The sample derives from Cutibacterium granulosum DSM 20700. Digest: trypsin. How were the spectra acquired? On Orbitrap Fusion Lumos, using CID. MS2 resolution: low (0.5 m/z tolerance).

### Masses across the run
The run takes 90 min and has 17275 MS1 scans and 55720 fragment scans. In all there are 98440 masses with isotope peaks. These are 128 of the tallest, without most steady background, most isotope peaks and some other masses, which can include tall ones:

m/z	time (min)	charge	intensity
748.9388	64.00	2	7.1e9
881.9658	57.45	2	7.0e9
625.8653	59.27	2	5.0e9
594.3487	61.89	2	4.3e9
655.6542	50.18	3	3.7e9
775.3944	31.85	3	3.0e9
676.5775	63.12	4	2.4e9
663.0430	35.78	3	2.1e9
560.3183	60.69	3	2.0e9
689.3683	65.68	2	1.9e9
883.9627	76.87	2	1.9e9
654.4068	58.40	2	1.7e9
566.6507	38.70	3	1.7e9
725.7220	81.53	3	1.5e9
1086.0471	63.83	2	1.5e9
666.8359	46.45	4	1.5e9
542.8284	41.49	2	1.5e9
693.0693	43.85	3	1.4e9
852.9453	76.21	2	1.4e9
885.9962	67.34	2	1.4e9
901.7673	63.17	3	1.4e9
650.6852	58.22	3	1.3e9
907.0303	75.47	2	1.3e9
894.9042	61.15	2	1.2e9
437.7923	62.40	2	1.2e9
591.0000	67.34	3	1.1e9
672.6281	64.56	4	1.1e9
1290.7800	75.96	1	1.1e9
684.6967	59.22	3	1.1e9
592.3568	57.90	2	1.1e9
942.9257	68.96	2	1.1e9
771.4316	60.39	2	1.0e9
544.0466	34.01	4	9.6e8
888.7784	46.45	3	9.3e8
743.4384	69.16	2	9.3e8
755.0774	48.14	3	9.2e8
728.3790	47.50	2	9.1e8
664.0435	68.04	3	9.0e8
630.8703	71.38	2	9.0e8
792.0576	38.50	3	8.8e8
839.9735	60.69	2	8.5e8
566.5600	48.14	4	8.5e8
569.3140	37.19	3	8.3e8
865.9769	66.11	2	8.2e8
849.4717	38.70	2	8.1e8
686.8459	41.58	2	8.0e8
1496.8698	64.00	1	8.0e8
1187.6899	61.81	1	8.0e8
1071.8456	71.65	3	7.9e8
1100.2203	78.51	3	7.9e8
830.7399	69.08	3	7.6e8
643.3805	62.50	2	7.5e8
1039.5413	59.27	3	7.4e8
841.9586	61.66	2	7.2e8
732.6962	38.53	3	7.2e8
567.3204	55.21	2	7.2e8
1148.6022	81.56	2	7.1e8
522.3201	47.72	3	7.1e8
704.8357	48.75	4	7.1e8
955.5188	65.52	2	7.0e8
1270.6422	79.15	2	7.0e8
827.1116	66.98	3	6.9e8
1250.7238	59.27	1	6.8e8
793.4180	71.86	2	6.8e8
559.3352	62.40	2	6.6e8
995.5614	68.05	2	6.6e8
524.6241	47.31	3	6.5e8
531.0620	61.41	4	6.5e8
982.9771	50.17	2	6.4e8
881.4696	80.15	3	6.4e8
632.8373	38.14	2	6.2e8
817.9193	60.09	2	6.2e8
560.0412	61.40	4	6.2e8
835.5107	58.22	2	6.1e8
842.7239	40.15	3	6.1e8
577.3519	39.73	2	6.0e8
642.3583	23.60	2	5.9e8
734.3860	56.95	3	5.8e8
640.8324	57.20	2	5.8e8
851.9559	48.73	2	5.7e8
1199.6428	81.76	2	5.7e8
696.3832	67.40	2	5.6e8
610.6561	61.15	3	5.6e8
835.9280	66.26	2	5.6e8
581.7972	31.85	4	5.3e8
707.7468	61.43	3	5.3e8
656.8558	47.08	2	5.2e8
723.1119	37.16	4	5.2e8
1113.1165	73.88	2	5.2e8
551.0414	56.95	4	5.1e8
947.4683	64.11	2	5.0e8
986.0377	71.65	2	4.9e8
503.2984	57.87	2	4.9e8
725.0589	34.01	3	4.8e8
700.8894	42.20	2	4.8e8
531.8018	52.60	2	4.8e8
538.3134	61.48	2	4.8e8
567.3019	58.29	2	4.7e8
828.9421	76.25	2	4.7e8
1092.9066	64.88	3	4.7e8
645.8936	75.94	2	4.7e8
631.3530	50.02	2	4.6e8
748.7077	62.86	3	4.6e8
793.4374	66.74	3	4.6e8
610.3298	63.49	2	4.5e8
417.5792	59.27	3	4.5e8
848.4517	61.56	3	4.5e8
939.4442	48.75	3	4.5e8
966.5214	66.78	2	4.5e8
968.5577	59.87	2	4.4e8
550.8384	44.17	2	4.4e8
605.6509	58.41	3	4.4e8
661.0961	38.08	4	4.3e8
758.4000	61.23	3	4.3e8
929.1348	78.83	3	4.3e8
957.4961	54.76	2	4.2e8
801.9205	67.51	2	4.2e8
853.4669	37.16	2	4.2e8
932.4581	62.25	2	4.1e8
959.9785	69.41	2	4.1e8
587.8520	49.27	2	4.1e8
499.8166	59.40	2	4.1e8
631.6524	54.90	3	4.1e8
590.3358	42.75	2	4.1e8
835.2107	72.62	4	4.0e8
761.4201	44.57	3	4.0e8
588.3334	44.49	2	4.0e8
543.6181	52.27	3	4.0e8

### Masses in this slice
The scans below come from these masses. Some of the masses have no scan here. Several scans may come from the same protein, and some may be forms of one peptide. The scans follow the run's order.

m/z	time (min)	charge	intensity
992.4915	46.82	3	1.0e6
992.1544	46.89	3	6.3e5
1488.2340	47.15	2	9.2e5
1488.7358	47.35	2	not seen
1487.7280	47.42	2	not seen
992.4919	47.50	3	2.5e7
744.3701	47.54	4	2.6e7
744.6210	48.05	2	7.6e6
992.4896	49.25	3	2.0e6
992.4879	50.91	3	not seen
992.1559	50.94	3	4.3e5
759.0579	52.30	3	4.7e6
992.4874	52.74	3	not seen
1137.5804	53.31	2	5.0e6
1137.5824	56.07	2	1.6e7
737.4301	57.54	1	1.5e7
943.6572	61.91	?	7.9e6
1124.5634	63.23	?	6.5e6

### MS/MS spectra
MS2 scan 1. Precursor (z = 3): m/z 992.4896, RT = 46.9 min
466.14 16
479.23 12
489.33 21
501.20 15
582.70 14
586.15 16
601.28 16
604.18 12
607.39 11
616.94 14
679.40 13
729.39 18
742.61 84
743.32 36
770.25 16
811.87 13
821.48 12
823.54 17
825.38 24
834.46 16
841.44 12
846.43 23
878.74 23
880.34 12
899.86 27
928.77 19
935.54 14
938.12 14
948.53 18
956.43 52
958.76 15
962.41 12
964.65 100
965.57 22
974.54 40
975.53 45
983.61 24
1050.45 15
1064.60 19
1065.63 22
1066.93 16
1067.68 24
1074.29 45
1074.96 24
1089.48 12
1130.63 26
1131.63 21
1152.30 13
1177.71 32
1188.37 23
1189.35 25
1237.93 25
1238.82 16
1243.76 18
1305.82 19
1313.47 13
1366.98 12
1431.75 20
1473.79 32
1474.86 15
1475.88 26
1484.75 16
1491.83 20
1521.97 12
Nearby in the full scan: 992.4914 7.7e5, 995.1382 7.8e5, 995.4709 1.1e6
Potential peptides:
#1 SSYYVDIHVIQSVPPSNVN[Deamidated]RDDTGSPK (prob. 0.60)
#2 SSYYVDIHVIQSVPPSN[Deamidated]VNRDDTGSPK (prob. 0.25)
The site of the modification is ambiguous.
Source protein: CRISPR-associated protein CasC (L860_05625, A0A9X5LUL6), if the peptide is right
Fragment annotation under the best match:
mz,ion
489.33,y5
1089.48,y10
1484.75,y14
742.61,y14^2+
956.43,y18^2+
1074.29,y20^2+ +HV
501.20,b4
1064.60,b9
1177.71,b10 +I
1305.82,b11 +Q
1491.83,b13 +SV
1366.98,b25^2+
1473.79,b13-H2O
1474.86,b13-H2O isotope

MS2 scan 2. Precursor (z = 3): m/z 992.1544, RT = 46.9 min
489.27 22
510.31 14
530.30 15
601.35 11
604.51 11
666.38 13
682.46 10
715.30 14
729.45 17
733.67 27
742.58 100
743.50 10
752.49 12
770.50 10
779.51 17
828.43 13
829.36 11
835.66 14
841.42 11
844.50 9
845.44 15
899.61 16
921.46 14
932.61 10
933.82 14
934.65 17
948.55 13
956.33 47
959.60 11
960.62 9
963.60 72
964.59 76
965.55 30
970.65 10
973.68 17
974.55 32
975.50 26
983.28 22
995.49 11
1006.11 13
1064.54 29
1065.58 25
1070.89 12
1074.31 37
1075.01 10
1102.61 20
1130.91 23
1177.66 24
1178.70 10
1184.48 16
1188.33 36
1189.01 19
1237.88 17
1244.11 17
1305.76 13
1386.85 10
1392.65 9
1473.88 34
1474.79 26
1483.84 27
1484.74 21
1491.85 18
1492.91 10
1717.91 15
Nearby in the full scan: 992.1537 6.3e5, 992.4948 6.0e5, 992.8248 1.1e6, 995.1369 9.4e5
Potential peptides:
#1 SSYYVDIHVIQSVPPSNVNRDDTGSPK (prob. 0.99)
Source protein: CRISPR-associated protein CasC (L860_05625, A0A9X5LUL6)
Fragment annotation:
mz,ion
489.27,y5
604.51,y6 +D
1386.85,y13
1483.84,y14 +P
742.58,y14^2+
835.66,y16^2+ +SV
899.61,y17^2+ +Q
956.33,y18^2+ +I
1074.31,y20^2+ +HV
1130.91,y21^2+ +I
1188.33,y22^2+ +D
1237.88,y23^2+ +V
963.60,y26^3+ +SYY
715.30,b6
828.43,b7 +I
1064.54,b9 +HV
1177.66,b10 +I
1305.76,b11 +Q
1491.85,b13 +SV
1178.70,b10 isotope
1484.74,y14 isotope
1492.91,b13 isotope

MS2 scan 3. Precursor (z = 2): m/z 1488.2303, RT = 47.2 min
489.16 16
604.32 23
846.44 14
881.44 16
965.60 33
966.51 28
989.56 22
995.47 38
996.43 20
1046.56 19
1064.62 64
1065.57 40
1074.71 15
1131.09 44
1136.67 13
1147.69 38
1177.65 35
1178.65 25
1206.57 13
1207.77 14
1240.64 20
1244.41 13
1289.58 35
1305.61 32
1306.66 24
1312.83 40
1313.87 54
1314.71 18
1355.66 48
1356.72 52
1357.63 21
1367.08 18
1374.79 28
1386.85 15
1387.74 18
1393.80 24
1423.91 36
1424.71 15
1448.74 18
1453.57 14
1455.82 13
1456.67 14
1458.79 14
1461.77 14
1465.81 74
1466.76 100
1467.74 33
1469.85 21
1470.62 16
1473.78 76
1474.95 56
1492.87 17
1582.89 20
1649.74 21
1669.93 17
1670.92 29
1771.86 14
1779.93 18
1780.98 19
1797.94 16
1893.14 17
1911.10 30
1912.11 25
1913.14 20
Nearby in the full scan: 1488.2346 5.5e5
Relative to scan 2, the neutral mass is about 1.00 Da heavier. The peaks in common include scan 2's b9, b10, y5, y6, y13, y20^2+ and y21^2+.
Potential peptides:
#1 SSYYVDIHVIQ[Deamidated]SVPPSNVNRDDTGSPK (prob. 0.50)
#2 SSYYVDIHVIQSVPPSNVNRDDTGSPK at M+1 (prob. 0.25)
The 1 Da shift has two readings: isotope or deamidation.
Source protein: CRISPR-associated protein CasC (L860_05625, A0A9X5LUL6), if the peptide is right
Fragment annotation under the best match:
mz,ion
489.16,y5
604.32,y6 +D
989.56,y9 +NRD
1289.58,y12 +SNV
1386.85,y13 +P
1582.89,y15 +VP
1669.93,y16 +S
1074.71,y20^2+
1131.09,y21^2+ +I
965.60,b8
1064.62,b9 +V
1177.65,b10 +I
1393.80,b12 +Q[Deamidated]S
1492.87,b13 +V
1244.41,b22^2+
1046.56,b9-H2O
1065.57,b9 isotope
1178.65,b10 isotope

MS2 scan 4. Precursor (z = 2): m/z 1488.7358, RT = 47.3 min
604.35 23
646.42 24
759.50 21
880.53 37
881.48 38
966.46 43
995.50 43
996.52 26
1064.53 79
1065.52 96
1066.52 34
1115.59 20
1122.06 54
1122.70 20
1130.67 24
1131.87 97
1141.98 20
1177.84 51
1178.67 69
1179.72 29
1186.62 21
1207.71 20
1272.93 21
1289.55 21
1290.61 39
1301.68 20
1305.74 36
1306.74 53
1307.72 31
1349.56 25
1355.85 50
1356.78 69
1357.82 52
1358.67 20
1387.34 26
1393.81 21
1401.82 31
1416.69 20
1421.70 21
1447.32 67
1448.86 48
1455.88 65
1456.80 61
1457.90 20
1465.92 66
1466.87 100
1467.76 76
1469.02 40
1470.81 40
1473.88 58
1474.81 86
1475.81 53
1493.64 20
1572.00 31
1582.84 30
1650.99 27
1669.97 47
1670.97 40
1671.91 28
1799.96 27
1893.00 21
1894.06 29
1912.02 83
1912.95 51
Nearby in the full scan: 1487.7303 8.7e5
Potential peptides:
#1 SSYYVDIHVIQSVPPSNVNRDDTGSPK at M+2 (prob. 0.65)
#2 SSYYVDIHVIQ[Deamidated]SVPPSNVNRDDTGSPK at M+1 (prob. 0.20)
The 1 Da shift has two readings: isotope or deamidation.
Source protein: CRISPR-associated protein CasC (L860_05625, A0A9X5LUL6)
Fragment annotation under the best match:
mz,ion
604.35,y6
1289.55,y12
1582.84,y15 +VPP
1669.97,y16 +S
1130.67,y21^2+
1064.53,b9
1177.84,b10 +I
1305.74,b11 +Q
1893.00,y18-H2O
1894.06,y18-NH3
1473.88,b13-H2O
1670.97,y16 isotope

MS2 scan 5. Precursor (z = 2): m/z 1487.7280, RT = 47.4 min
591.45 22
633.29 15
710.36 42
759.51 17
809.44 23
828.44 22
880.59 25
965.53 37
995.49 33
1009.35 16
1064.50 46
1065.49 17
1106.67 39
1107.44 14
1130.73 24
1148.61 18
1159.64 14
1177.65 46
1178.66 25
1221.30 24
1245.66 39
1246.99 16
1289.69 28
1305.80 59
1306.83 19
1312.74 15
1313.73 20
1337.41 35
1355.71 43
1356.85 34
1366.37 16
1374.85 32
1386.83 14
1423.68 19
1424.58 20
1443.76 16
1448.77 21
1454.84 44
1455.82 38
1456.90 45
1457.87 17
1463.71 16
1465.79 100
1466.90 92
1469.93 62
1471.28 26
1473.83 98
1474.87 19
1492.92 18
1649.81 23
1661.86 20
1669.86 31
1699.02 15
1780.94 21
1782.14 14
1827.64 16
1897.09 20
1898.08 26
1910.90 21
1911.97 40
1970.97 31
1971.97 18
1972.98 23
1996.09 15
Same neutral mass as scan 2, at another charge. Shared peaks include that scan's b7, b9, b10, b11, y13 and y21^2+.
Potential peptides:
#1 SSYYVDIHVIQSVPPSNVNRDDTGSPK (prob. 0.90)
Source protein: CRISPR-associated protein CasC (L860_05625, A0A9X5LUL6)
Fragment annotation:
mz,ion
1289.69,y12
1386.83,y13 +P
1669.86,y16 +SVP
1910.90,y18 +IQ
1130.73,y21^2+ +IHV
828.44,b7
965.53,b8 +H
1064.50,b9 +V
1177.65,b10 +I
1305.80,b11 +Q
1366.37,b25^2+
1780.94,y17-NH3
1159.64,b10-H2O
1473.83,b13-H2O
1065.49,b9 isotope
1178.66,b10 isotope
1306.83,b11 isotope
1474.87,b13-H2O isotope

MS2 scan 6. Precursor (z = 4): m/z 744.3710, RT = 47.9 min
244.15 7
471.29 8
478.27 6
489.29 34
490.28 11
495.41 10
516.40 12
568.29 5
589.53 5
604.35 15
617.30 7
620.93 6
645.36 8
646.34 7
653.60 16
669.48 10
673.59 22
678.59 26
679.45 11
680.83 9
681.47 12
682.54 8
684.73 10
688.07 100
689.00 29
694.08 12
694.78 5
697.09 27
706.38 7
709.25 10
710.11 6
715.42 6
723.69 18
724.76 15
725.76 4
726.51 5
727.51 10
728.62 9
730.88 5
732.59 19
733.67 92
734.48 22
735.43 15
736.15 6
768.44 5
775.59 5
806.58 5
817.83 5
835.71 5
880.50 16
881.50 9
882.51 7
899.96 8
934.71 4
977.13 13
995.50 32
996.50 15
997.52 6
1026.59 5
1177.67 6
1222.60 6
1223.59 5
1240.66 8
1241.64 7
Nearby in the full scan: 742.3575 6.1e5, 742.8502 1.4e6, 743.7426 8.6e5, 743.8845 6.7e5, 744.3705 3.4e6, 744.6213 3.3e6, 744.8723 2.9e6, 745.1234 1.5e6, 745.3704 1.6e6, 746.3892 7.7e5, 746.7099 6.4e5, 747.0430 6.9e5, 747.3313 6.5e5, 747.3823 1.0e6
The same neutral mass as scan 2, in a different charge state. The peaks in common include scan 2's b6, b10, y5, y6 and y16^2+.
Potential peptides:
#1 SSYYVDIHVIQSVPPSNVNRDDTGSPK (prob. 0.90)
Source protein: CRISPR-associated protein CasC (L860_05625, A0A9X5LUL6)
Fragment annotation:
mz,ion
244.15,y2 +PK
489.29,y5 +TGS
604.35,y6 +D
645.36,y12^2+
694.08,y13^2+ +P
835.71,y16^2+ +SVP
715.42,b6
1177.67,b10
589.53,b10^2+
653.60,b11^2+ +Q
697.09,b12^2+ +S
471.29,y5-H2O
688.07,b12-H2O^2+
495.41,y9^2+ or y14^3+
490.28,y5 isotope

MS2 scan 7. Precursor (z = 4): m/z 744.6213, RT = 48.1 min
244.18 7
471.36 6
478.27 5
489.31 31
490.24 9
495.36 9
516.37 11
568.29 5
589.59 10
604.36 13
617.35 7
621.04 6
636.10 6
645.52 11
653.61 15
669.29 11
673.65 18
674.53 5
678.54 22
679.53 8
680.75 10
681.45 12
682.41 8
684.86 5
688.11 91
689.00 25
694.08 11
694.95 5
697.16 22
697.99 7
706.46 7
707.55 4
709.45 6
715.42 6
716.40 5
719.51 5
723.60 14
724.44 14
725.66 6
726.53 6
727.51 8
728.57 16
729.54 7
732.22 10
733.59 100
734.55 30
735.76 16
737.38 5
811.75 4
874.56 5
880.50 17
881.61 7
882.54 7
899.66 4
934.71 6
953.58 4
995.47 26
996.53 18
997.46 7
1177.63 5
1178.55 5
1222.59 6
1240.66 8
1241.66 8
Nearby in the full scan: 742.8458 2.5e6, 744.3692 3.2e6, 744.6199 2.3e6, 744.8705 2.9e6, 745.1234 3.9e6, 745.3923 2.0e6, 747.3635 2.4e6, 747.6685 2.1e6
Potential peptides:
#1 SSYYVDIHVIQSVPPSNVNRDDTGSPK at M+1 (prob. 0.95)
Source protein: CRISPR-associated protein CasC (L860_05625, A0A9X5LUL6)
Fragment annotation:
mz,ion
244.18,y2 +PK
489.31,y5 +TGS
604.36,y6 +D
719.51,y7 +D
645.52,y12^2+
694.08,y13^2+ +P
899.66,y17^2+
715.42,b6
1177.63,b10
589.59,b10^2+
653.61,b11^2+ +Q
733.59,y14-H2O^2+
688.11,b12-H2O^2+
495.36,y9^2+ or y14^3+
697.16,b12^2+ or b6-H2O
490.24,y5 isotope

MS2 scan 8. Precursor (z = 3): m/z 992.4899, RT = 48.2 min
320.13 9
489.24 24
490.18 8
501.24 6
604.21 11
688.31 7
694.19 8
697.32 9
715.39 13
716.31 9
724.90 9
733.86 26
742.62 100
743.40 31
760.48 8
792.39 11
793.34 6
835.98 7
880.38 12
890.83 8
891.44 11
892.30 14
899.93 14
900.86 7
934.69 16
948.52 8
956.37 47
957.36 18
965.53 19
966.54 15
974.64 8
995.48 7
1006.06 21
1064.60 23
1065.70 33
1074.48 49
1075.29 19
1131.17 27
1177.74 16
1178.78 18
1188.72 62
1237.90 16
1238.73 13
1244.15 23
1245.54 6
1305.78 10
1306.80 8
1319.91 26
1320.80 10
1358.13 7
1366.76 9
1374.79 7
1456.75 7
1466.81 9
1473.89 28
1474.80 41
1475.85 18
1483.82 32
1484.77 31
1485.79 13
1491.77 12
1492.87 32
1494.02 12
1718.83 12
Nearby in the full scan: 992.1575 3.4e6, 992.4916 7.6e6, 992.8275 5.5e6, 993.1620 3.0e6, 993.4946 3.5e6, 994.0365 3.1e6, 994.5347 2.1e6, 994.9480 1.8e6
Relative to scan 6, this peptide measures about 0.99 Da heavier. The peaks in common include scan 6's b6, y5 and y16^2+.
Potential peptides:
#1 SSYYVDIHVIQSVPPSN[Deamidated]VNRDDTGSPK (prob. 0.50)
#2 SSYYVDIHVIQSVPPSNVN[Deamidated]RDDTGSPK (prob. 0.40)
The site of the modification is ambiguous.
Source protein: CRISPR-associated protein CasC (L860_05625, A0A9X5LUL6)
Fragment annotation under the best match:
mz,ion
489.24,y5
742.62,y14^2+
792.39,y15^2+ +V
835.98,y16^2+ +S
899.93,y17^2+ +Q
956.37,y18^2+ +I
1006.06,y19^2+ +V
1074.48,y20^2+ +H
1131.17,y21^2+ +I
1188.72,y22^2+ +D
1319.91,y24^2+ +YV
880.38,y24^3+
934.69,y25^3+ +Y
501.24,b4
715.39,b6 +VD
965.53,b8 +IH
1064.60,b9 +V
1305.78,b11 +IQ
1491.77,b13 +SV
1244.15,b22^2+
1366.76,b25^2+ +TGS
1466.81,y14-H2O
1065.70,y20-H2O^2+
320.13,b3-H2O
697.32,b6-H2O
1374.79,b12-H2O
1177.74,b10 or b21-H2O^2+
490.18,y5 isotope
1306.80,b11 isotope

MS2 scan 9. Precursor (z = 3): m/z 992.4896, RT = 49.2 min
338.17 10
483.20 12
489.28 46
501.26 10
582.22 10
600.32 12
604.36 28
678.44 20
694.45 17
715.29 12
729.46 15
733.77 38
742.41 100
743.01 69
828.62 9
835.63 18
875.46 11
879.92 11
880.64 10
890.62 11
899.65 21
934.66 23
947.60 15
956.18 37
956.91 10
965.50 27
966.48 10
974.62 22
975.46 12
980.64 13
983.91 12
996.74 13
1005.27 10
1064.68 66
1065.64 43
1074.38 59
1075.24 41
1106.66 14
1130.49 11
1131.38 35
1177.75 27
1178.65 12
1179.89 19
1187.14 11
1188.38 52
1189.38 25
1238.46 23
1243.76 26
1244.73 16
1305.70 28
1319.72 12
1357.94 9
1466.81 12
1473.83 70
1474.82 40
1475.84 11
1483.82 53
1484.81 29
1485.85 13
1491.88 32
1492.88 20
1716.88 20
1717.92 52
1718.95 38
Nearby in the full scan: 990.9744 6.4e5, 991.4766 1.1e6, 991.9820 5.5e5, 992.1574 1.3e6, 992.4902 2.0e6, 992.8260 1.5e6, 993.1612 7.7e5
Potential peptides:
#1 SSYYVDIHVIQSVPPSNVN[Deamidated]RDDTGSPK (prob. 0.50)
#2 SSYYVDIHVIQSVPPSN[Deamidated]VNRDDTGSPK (prob. 0.35)
The site of the modification is ambiguous.
Source protein: CRISPR-associated protein CasC (L860_05625, A0A9X5LUL6)
Fragment annotation under the best match:
mz,ion
489.28,y5
604.36,y6 +D
875.46,y8 +RD
694.45,y13^2+
743.01,y14^2+ +P
956.91,y18^2+
1074.38,y20^2+ +HV
1131.38,y21^2+ +I
1188.38,y22^2+ +D
1238.46,y23^2+ +V
1319.72,y24^2+ +Y
934.66,y25^3+ +Y
338.17,b3 +SSY
501.26,b4 +Y
600.32,b5 +V
715.29,b6 +D
965.50,b8 +IH
1064.68,b9 +V
1305.70,b11 +IQ
1491.88,b13 +SV
1466.81,y14-H2O
1179.89,y22-H2O^2+
1473.83,b13-H2O
1357.94,b25-H2O^2+
483.20,b4-H2O or b8^2+
947.60,b8-H2O or y18-H2O^2+
1177.75,b10 or b21-H2O^2+
966.48,b8 isotope
1065.64,b9 isotope
1474.82,b13-H2O isotope
1492.88,b13 isotope

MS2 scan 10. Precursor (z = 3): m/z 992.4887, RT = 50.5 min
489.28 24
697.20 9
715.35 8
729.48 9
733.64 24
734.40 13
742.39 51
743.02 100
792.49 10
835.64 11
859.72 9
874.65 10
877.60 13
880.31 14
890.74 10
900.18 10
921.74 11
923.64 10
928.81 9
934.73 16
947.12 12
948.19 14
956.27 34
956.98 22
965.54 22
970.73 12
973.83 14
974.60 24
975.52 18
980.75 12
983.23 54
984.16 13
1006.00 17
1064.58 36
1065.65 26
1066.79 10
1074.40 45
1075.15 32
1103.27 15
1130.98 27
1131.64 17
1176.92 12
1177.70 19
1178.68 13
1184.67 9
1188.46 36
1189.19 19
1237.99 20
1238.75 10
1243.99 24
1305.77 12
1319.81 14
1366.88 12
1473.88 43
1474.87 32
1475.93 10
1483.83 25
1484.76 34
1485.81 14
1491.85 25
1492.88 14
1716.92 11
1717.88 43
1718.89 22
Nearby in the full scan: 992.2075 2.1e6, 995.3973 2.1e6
Potential peptides:
#1 SSYYVDIHVIQSVPPSN[Deamidated]VNRDDTGSPK (prob. 0.40)
#2 SSYYVDIHVIQSVPPSNVN[Deamidated]RDDTGSPK (prob. 0.35)
#3 SSYYVDIHVIQ[Deamidated]SVPPSNVNRDDTGSPK (prob. 0.05)
The site of the modification is ambiguous.
Source protein: CRISPR-associated protein CasC (L860_05625, A0A9X5LUL6)
Fragment annotation under the best match:
mz,ion
489.28,y5
1484.76,y14
743.02,y14^2+
792.49,y15^2+ +V
900.18,y17^2+ +QS
956.27,y18^2+ +I
1006.00,y19^2+ +V
1074.40,y20^2+ +H
1188.46,y22^2+ +DI
1319.81,y24^2+ +YV
880.31,y24^3+
934.73,y25^3+ +Y
715.35,b6
965.54,b8 +IH
1064.58,b9 +V
1177.70,b10 +I
1305.77,b11 +Q
1491.85,b13 +SV
1366.88,b25^2+
1065.65,b9 isotope
1178.68,b10 isotope
1485.81,y14 isotope
1492.88,b13 isotope

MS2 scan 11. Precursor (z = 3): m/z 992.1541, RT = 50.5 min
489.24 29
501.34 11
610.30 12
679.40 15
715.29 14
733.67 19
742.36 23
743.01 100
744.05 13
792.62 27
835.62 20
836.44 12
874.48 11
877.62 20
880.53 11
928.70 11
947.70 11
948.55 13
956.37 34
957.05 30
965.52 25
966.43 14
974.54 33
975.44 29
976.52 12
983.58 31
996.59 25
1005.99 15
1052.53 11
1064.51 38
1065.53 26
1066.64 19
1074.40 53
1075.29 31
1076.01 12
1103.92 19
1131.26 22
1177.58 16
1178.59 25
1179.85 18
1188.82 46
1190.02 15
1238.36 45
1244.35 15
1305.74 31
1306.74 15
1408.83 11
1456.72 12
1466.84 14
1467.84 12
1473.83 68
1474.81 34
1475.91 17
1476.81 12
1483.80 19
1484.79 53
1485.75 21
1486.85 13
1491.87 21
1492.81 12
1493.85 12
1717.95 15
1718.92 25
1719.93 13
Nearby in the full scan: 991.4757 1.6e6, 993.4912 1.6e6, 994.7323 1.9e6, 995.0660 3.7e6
Same precursor as scan 2, but 4 min later. Recurring here: that scan's b11, b13, y5, y14, y14^2+, y16^2+, y18^2+ and y20^2+.
Potential peptides:
#1 SSYYVDIHVIQSVPPSNVNRDDTGSPK (prob. 0.90)
Source protein: CRISPR-associated protein CasC (L860_05625, A0A9X5LUL6)
Fragment annotation:
mz,ion
489.24,y5
1483.80,y14
742.36,y14^2+
835.62,y16^2+ +SV
956.37,y18^2+ +IQ
1005.99,y19^2+ +V
1074.40,y20^2+ +H
501.34,b4
715.29,b6 +VD
965.52,b8 +IH
1064.51,b9 +V
1177.58,b10 +I
1305.74,b11 +Q
1491.87,b13 +SV
966.43,b8 isotope
1065.53,b9 isotope
1306.74,b11 isotope
1492.81,b13 isotope

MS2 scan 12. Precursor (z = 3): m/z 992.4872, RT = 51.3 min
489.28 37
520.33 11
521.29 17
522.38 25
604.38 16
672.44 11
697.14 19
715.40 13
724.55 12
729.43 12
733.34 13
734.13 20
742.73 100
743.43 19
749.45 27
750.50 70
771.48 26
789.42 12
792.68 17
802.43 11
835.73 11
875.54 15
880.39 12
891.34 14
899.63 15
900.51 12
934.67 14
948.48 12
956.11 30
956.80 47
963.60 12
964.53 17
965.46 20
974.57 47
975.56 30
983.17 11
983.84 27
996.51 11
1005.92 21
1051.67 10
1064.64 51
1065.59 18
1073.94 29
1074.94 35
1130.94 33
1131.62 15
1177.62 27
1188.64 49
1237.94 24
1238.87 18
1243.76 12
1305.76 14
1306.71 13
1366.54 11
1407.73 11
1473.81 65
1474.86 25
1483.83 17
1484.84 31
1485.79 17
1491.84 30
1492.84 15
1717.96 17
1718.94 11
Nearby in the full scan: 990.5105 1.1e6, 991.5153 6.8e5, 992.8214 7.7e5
Compared with scan 6, this peptide measures about 0.98 Da heavier. Recurring here: that scan's b6, b10, b12^2+, y5 and y6.
Potential peptides:
#1 SSYYVDIHVIQSVPPSNVN[Deamidated]RDDTGSPK (prob. 0.70)
#2 SSYYVDIHVIQSVPPSN[Deamidated]VNRDDTGSPK (prob. 0.25)
The site of the modification is ambiguous.
Source protein: CRISPR-associated protein CasC (L860_05625, A0A9X5LUL6)
Fragment annotation under the best match:
mz,ion
489.28,y5
604.38,y6 +D
875.54,y8 +RD
1484.84,y14
742.73,y14^2+
792.68,y15^2+ +V
956.80,y18^2+ +IQS
1005.92,y19^2+ +V
1074.94,y20^2+ +H
1130.94,y21^2+ +I
1188.64,y22^2+ +D
880.39,y24^3+ +YV
963.60,y26^3+ +SY
715.40,b6
965.46,b8 +IH
1064.64,b9 +V
1177.62,b10 +I
1305.76,b11 +Q
697.14,b12^2+ +S
1491.84,b13 +V
1473.81,b13-H2O
1065.59,b9 isotope
1306.71,b11 isotope
1474.86,b13-H2O isotope
1485.79,y14 isotope
1492.84,b13 isotope

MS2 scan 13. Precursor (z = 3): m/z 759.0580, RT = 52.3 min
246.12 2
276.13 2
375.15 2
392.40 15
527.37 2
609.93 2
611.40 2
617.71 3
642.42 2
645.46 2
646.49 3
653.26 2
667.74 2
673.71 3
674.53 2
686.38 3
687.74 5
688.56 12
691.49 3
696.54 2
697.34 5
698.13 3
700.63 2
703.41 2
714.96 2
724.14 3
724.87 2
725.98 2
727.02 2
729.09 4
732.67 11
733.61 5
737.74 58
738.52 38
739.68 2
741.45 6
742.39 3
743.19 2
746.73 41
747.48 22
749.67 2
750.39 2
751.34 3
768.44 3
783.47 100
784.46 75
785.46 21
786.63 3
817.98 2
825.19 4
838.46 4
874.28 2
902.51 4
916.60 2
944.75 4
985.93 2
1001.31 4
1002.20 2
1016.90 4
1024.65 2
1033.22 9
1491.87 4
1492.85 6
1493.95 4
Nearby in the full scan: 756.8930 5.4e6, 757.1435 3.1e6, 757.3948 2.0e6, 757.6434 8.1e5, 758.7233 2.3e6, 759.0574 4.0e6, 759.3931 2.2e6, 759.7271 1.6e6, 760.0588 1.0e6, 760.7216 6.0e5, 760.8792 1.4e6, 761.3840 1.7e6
Potential peptides: unknown

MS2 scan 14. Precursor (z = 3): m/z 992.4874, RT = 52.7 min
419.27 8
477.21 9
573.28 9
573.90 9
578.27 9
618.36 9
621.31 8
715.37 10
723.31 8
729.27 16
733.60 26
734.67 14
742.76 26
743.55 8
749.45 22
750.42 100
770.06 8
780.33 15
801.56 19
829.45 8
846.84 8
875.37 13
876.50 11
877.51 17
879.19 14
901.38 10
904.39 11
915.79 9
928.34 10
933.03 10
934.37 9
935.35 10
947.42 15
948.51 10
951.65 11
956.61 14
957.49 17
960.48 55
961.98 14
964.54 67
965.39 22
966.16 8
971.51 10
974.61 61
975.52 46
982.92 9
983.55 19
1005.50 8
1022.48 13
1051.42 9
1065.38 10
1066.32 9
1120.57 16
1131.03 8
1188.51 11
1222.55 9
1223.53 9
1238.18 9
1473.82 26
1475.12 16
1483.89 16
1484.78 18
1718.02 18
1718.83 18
Against scan 2, the neutral mass is about 1.00 Da heavier. Recurring here: scan 2's b6, y14^2+, y18^2+, y21^2+, y22^2+ and y23^2+.
Potential peptides:
#1 SSYYVDIHVIQSVPPSNVN[Deamidated]RDDTGSPK (prob. 0.55)
#2 SSYYVDIHVIQSVPPSN[Deamidated]VNRDDTGSPK (prob. 0.25)
The site of the modification is ambiguous.
Source protein: CRISPR-associated protein CasC (L860_05625, A0A9X5LUL6), if the peptide is right
Fragment annotation under the best match:
mz,ion
875.37,y8
1484.78,y14
742.76,y14^2+
956.61,y18^2+
1131.03,y21^2+ +IHV
1188.51,y22^2+ +D
1238.18,y23^2+ +V
715.37,b6
1051.42,b19^2+
947.42,b8-H2O or y18-H2O^2+

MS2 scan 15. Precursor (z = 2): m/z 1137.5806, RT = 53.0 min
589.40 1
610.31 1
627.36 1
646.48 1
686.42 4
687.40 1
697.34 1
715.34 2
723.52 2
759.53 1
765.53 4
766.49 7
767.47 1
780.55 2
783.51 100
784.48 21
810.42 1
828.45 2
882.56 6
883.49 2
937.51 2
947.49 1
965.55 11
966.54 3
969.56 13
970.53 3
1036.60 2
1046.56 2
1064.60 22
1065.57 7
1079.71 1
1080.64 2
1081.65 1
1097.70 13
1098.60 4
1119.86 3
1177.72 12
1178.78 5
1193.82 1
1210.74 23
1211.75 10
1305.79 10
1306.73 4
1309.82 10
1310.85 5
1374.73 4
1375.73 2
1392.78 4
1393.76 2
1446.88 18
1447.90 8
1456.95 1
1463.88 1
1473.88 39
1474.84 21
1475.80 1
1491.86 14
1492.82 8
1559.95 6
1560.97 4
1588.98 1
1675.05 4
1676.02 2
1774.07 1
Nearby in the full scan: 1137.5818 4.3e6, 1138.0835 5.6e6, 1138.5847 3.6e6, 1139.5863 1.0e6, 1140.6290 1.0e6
Compared with scan 11, this peptide measures about 700.29 Da lighter. Recurring here: scan 11's b6, b8, b9, b10, b11 and b13. Shifted by that mass: that scan's y14 to 783.51 (y7 here).
Potential peptides:
#1 SSYYVDIHVIQSVPPSNVNR (prob. 0.99)
Source protein: CRISPR-associated protein CasC (L860_05625, A0A9X5LUL6)
Fragment annotation:
mz,ion
589.40,y5
686.42,y6 +P
783.51,y7 +P
882.56,y8 +V
969.56,y9 +S
1097.70,y10 +Q
1210.74,y11 +I
1309.82,y12 +V
1446.88,y13 +H
1559.95,y14 +I
1675.05,y15 +D
715.34,b6
828.45,b7 +I
965.55,b8 +H
1064.60,b9 +V
1177.72,b10 +I
1305.79,b11 +Q
1392.78,b12 +S
1491.86,b13 +V
765.53,y7-H2O
766.49,y7-NH3
1080.64,y10-NH3
697.34,b6-H2O
810.42,b7-H2O
947.49,b8-H2O
1046.56,b9-H2O
1374.73,b12-H2O
1473.88,b13-H2O
1036.60,a9
767.47,y7-NH3 isotope
784.48,y7 isotope
883.49,y8 isotope
966.54,b8 isotope
970.53,y9 isotope
1065.57,b9 isotope
1081.65,y10-NH3 isotope
1098.60,y10 isotope
1178.78,b10 isotope
1211.75,y11 isotope
1306.73,b11 isotope
1310.85,y12 isotope
1393.76,b12 isotope
1447.90,y13 isotope
1492.82,b13 isotope
1676.02,y15 isotope

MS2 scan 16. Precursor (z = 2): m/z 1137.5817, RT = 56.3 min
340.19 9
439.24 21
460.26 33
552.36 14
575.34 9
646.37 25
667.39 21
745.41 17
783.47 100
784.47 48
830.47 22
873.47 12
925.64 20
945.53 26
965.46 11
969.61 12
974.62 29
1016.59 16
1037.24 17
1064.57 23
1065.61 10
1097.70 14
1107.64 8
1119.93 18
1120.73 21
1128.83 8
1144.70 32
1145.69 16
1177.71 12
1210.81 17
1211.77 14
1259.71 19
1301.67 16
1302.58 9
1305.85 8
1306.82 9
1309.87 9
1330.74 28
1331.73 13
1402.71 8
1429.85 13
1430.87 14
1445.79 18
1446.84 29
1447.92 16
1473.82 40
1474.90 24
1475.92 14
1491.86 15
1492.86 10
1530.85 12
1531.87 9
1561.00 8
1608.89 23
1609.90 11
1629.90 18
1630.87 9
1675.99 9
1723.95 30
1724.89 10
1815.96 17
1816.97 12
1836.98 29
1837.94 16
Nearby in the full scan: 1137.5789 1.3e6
The same precursor as scan 15, but 3 min later. Recurring here: that scan's b11, b13, y7, y9, y10, y11, y12 and y13.
Potential peptides:
#1 SSYYVDIHVIQSVPPSNVNR (prob. 0.90)
Source protein: CRISPR-associated protein CasC (L860_05625, A0A9X5LUL6)
Fragment annotation:
mz,ion
783.47,y7
969.61,y9 +SV
1097.70,y10 +Q
1210.81,y11 +I
1309.87,y12 +V
1446.84,y13 +H
965.46,b8
1064.57,b9 +V
1177.71,b10 +I
1305.85,b11 +Q
1491.86,b13 +SV
1429.85,y13-NH3
1473.82,b13-H2O
1128.83,precursor-H2O^2+
784.47,y7 isotope
1065.61,b9 isotope
1211.77,y11 isotope
1430.87,y13-NH3 isotope
1447.92,y13 isotope
1474.90,b13-H2O isotope
1492.86,b13 isotope

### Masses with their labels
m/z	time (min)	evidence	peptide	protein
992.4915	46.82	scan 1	SSYYVDIHVIQSVPPSNVN[Deamidated]RDDTGSPK (uncertain)	CRISPR-associated protein CasC (A0A9X5LUL6), if the peptide is right
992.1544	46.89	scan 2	SSYYVDIHVIQSVPPSNVNRDDTGSPK	CRISPR-associated protein CasC (A0A9X5LUL6)
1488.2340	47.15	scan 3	SSYYVDIHVIQ[Deamidated]SVPPSNVNRDDTGSPK (uncertain)	CRISPR-associated protein CasC (A0A9X5LUL6), if the peptide is right
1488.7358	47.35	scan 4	SSYYVDIHVIQSVPPSNVNRDDTGSPK at M+2 (uncertain)	CRISPR-associated protein CasC (A0A9X5LUL6)
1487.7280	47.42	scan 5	SSYYVDIHVIQSVPPSNVNRDDTGSPK	CRISPR-associated protein CasC (A0A9X5LUL6)
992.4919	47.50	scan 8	SSYYVDIHVIQSVPPSN[Deamidated]VNRDDTGSPK (site uncertain)	CRISPR-associated protein CasC (A0A9X5LUL6)
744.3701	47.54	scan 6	SSYYVDIHVIQSVPPSNVNRDDTGSPK	CRISPR-associated protein CasC (A0A9X5LUL6)
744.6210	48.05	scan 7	SSYYVDIHVIQSVPPSNVNRDDTGSPK at M+1	CRISPR-associated protein CasC (A0A9X5LUL6)
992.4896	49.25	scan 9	SSYYVDIHVIQSVPPSNVN[Deamidated]RDDTGSPK (site uncertain)	CRISPR-associated protein CasC (A0A9X5LUL6)
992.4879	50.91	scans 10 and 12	SSYYVDIHVIQSVPPSNVN[Deamidated]RDDTGSPK (site uncertain)	CRISPR-associated protein CasC (A0A9X5LUL6)
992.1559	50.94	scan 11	SSYYVDIHVIQSVPPSNVNRDDTGSPK	CRISPR-associated protein CasC (A0A9X5LUL6)
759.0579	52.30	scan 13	unlabelled	-
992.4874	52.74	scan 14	SSYYVDIHVIQSVPPSNVN[Deamidated]RDDTGSPK (uncertain)	CRISPR-associated protein CasC (A0A9X5LUL6), if the peptide is right
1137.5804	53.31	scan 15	SSYYVDIHVIQSVPPSNVNR	CRISPR-associated protein CasC (A0A9X5LUL6)
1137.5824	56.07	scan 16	SSYYVDIHVIQSVPPSNVNR	CRISPR-associated protein CasC (A0A9X5LUL6)
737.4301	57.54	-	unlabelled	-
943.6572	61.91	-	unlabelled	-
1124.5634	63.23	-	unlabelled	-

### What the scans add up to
- Scans 2, 4, 5, 6, 7, 8, 9, 10, 11, 12, 15 and 16: 2 peptides of CRISPR-associated protein CasC (L860_05625, A0A9X5LUL6). These scans cover residues 2-28 of its 374 residues. Scans 1, 3 and 14 may belong here too.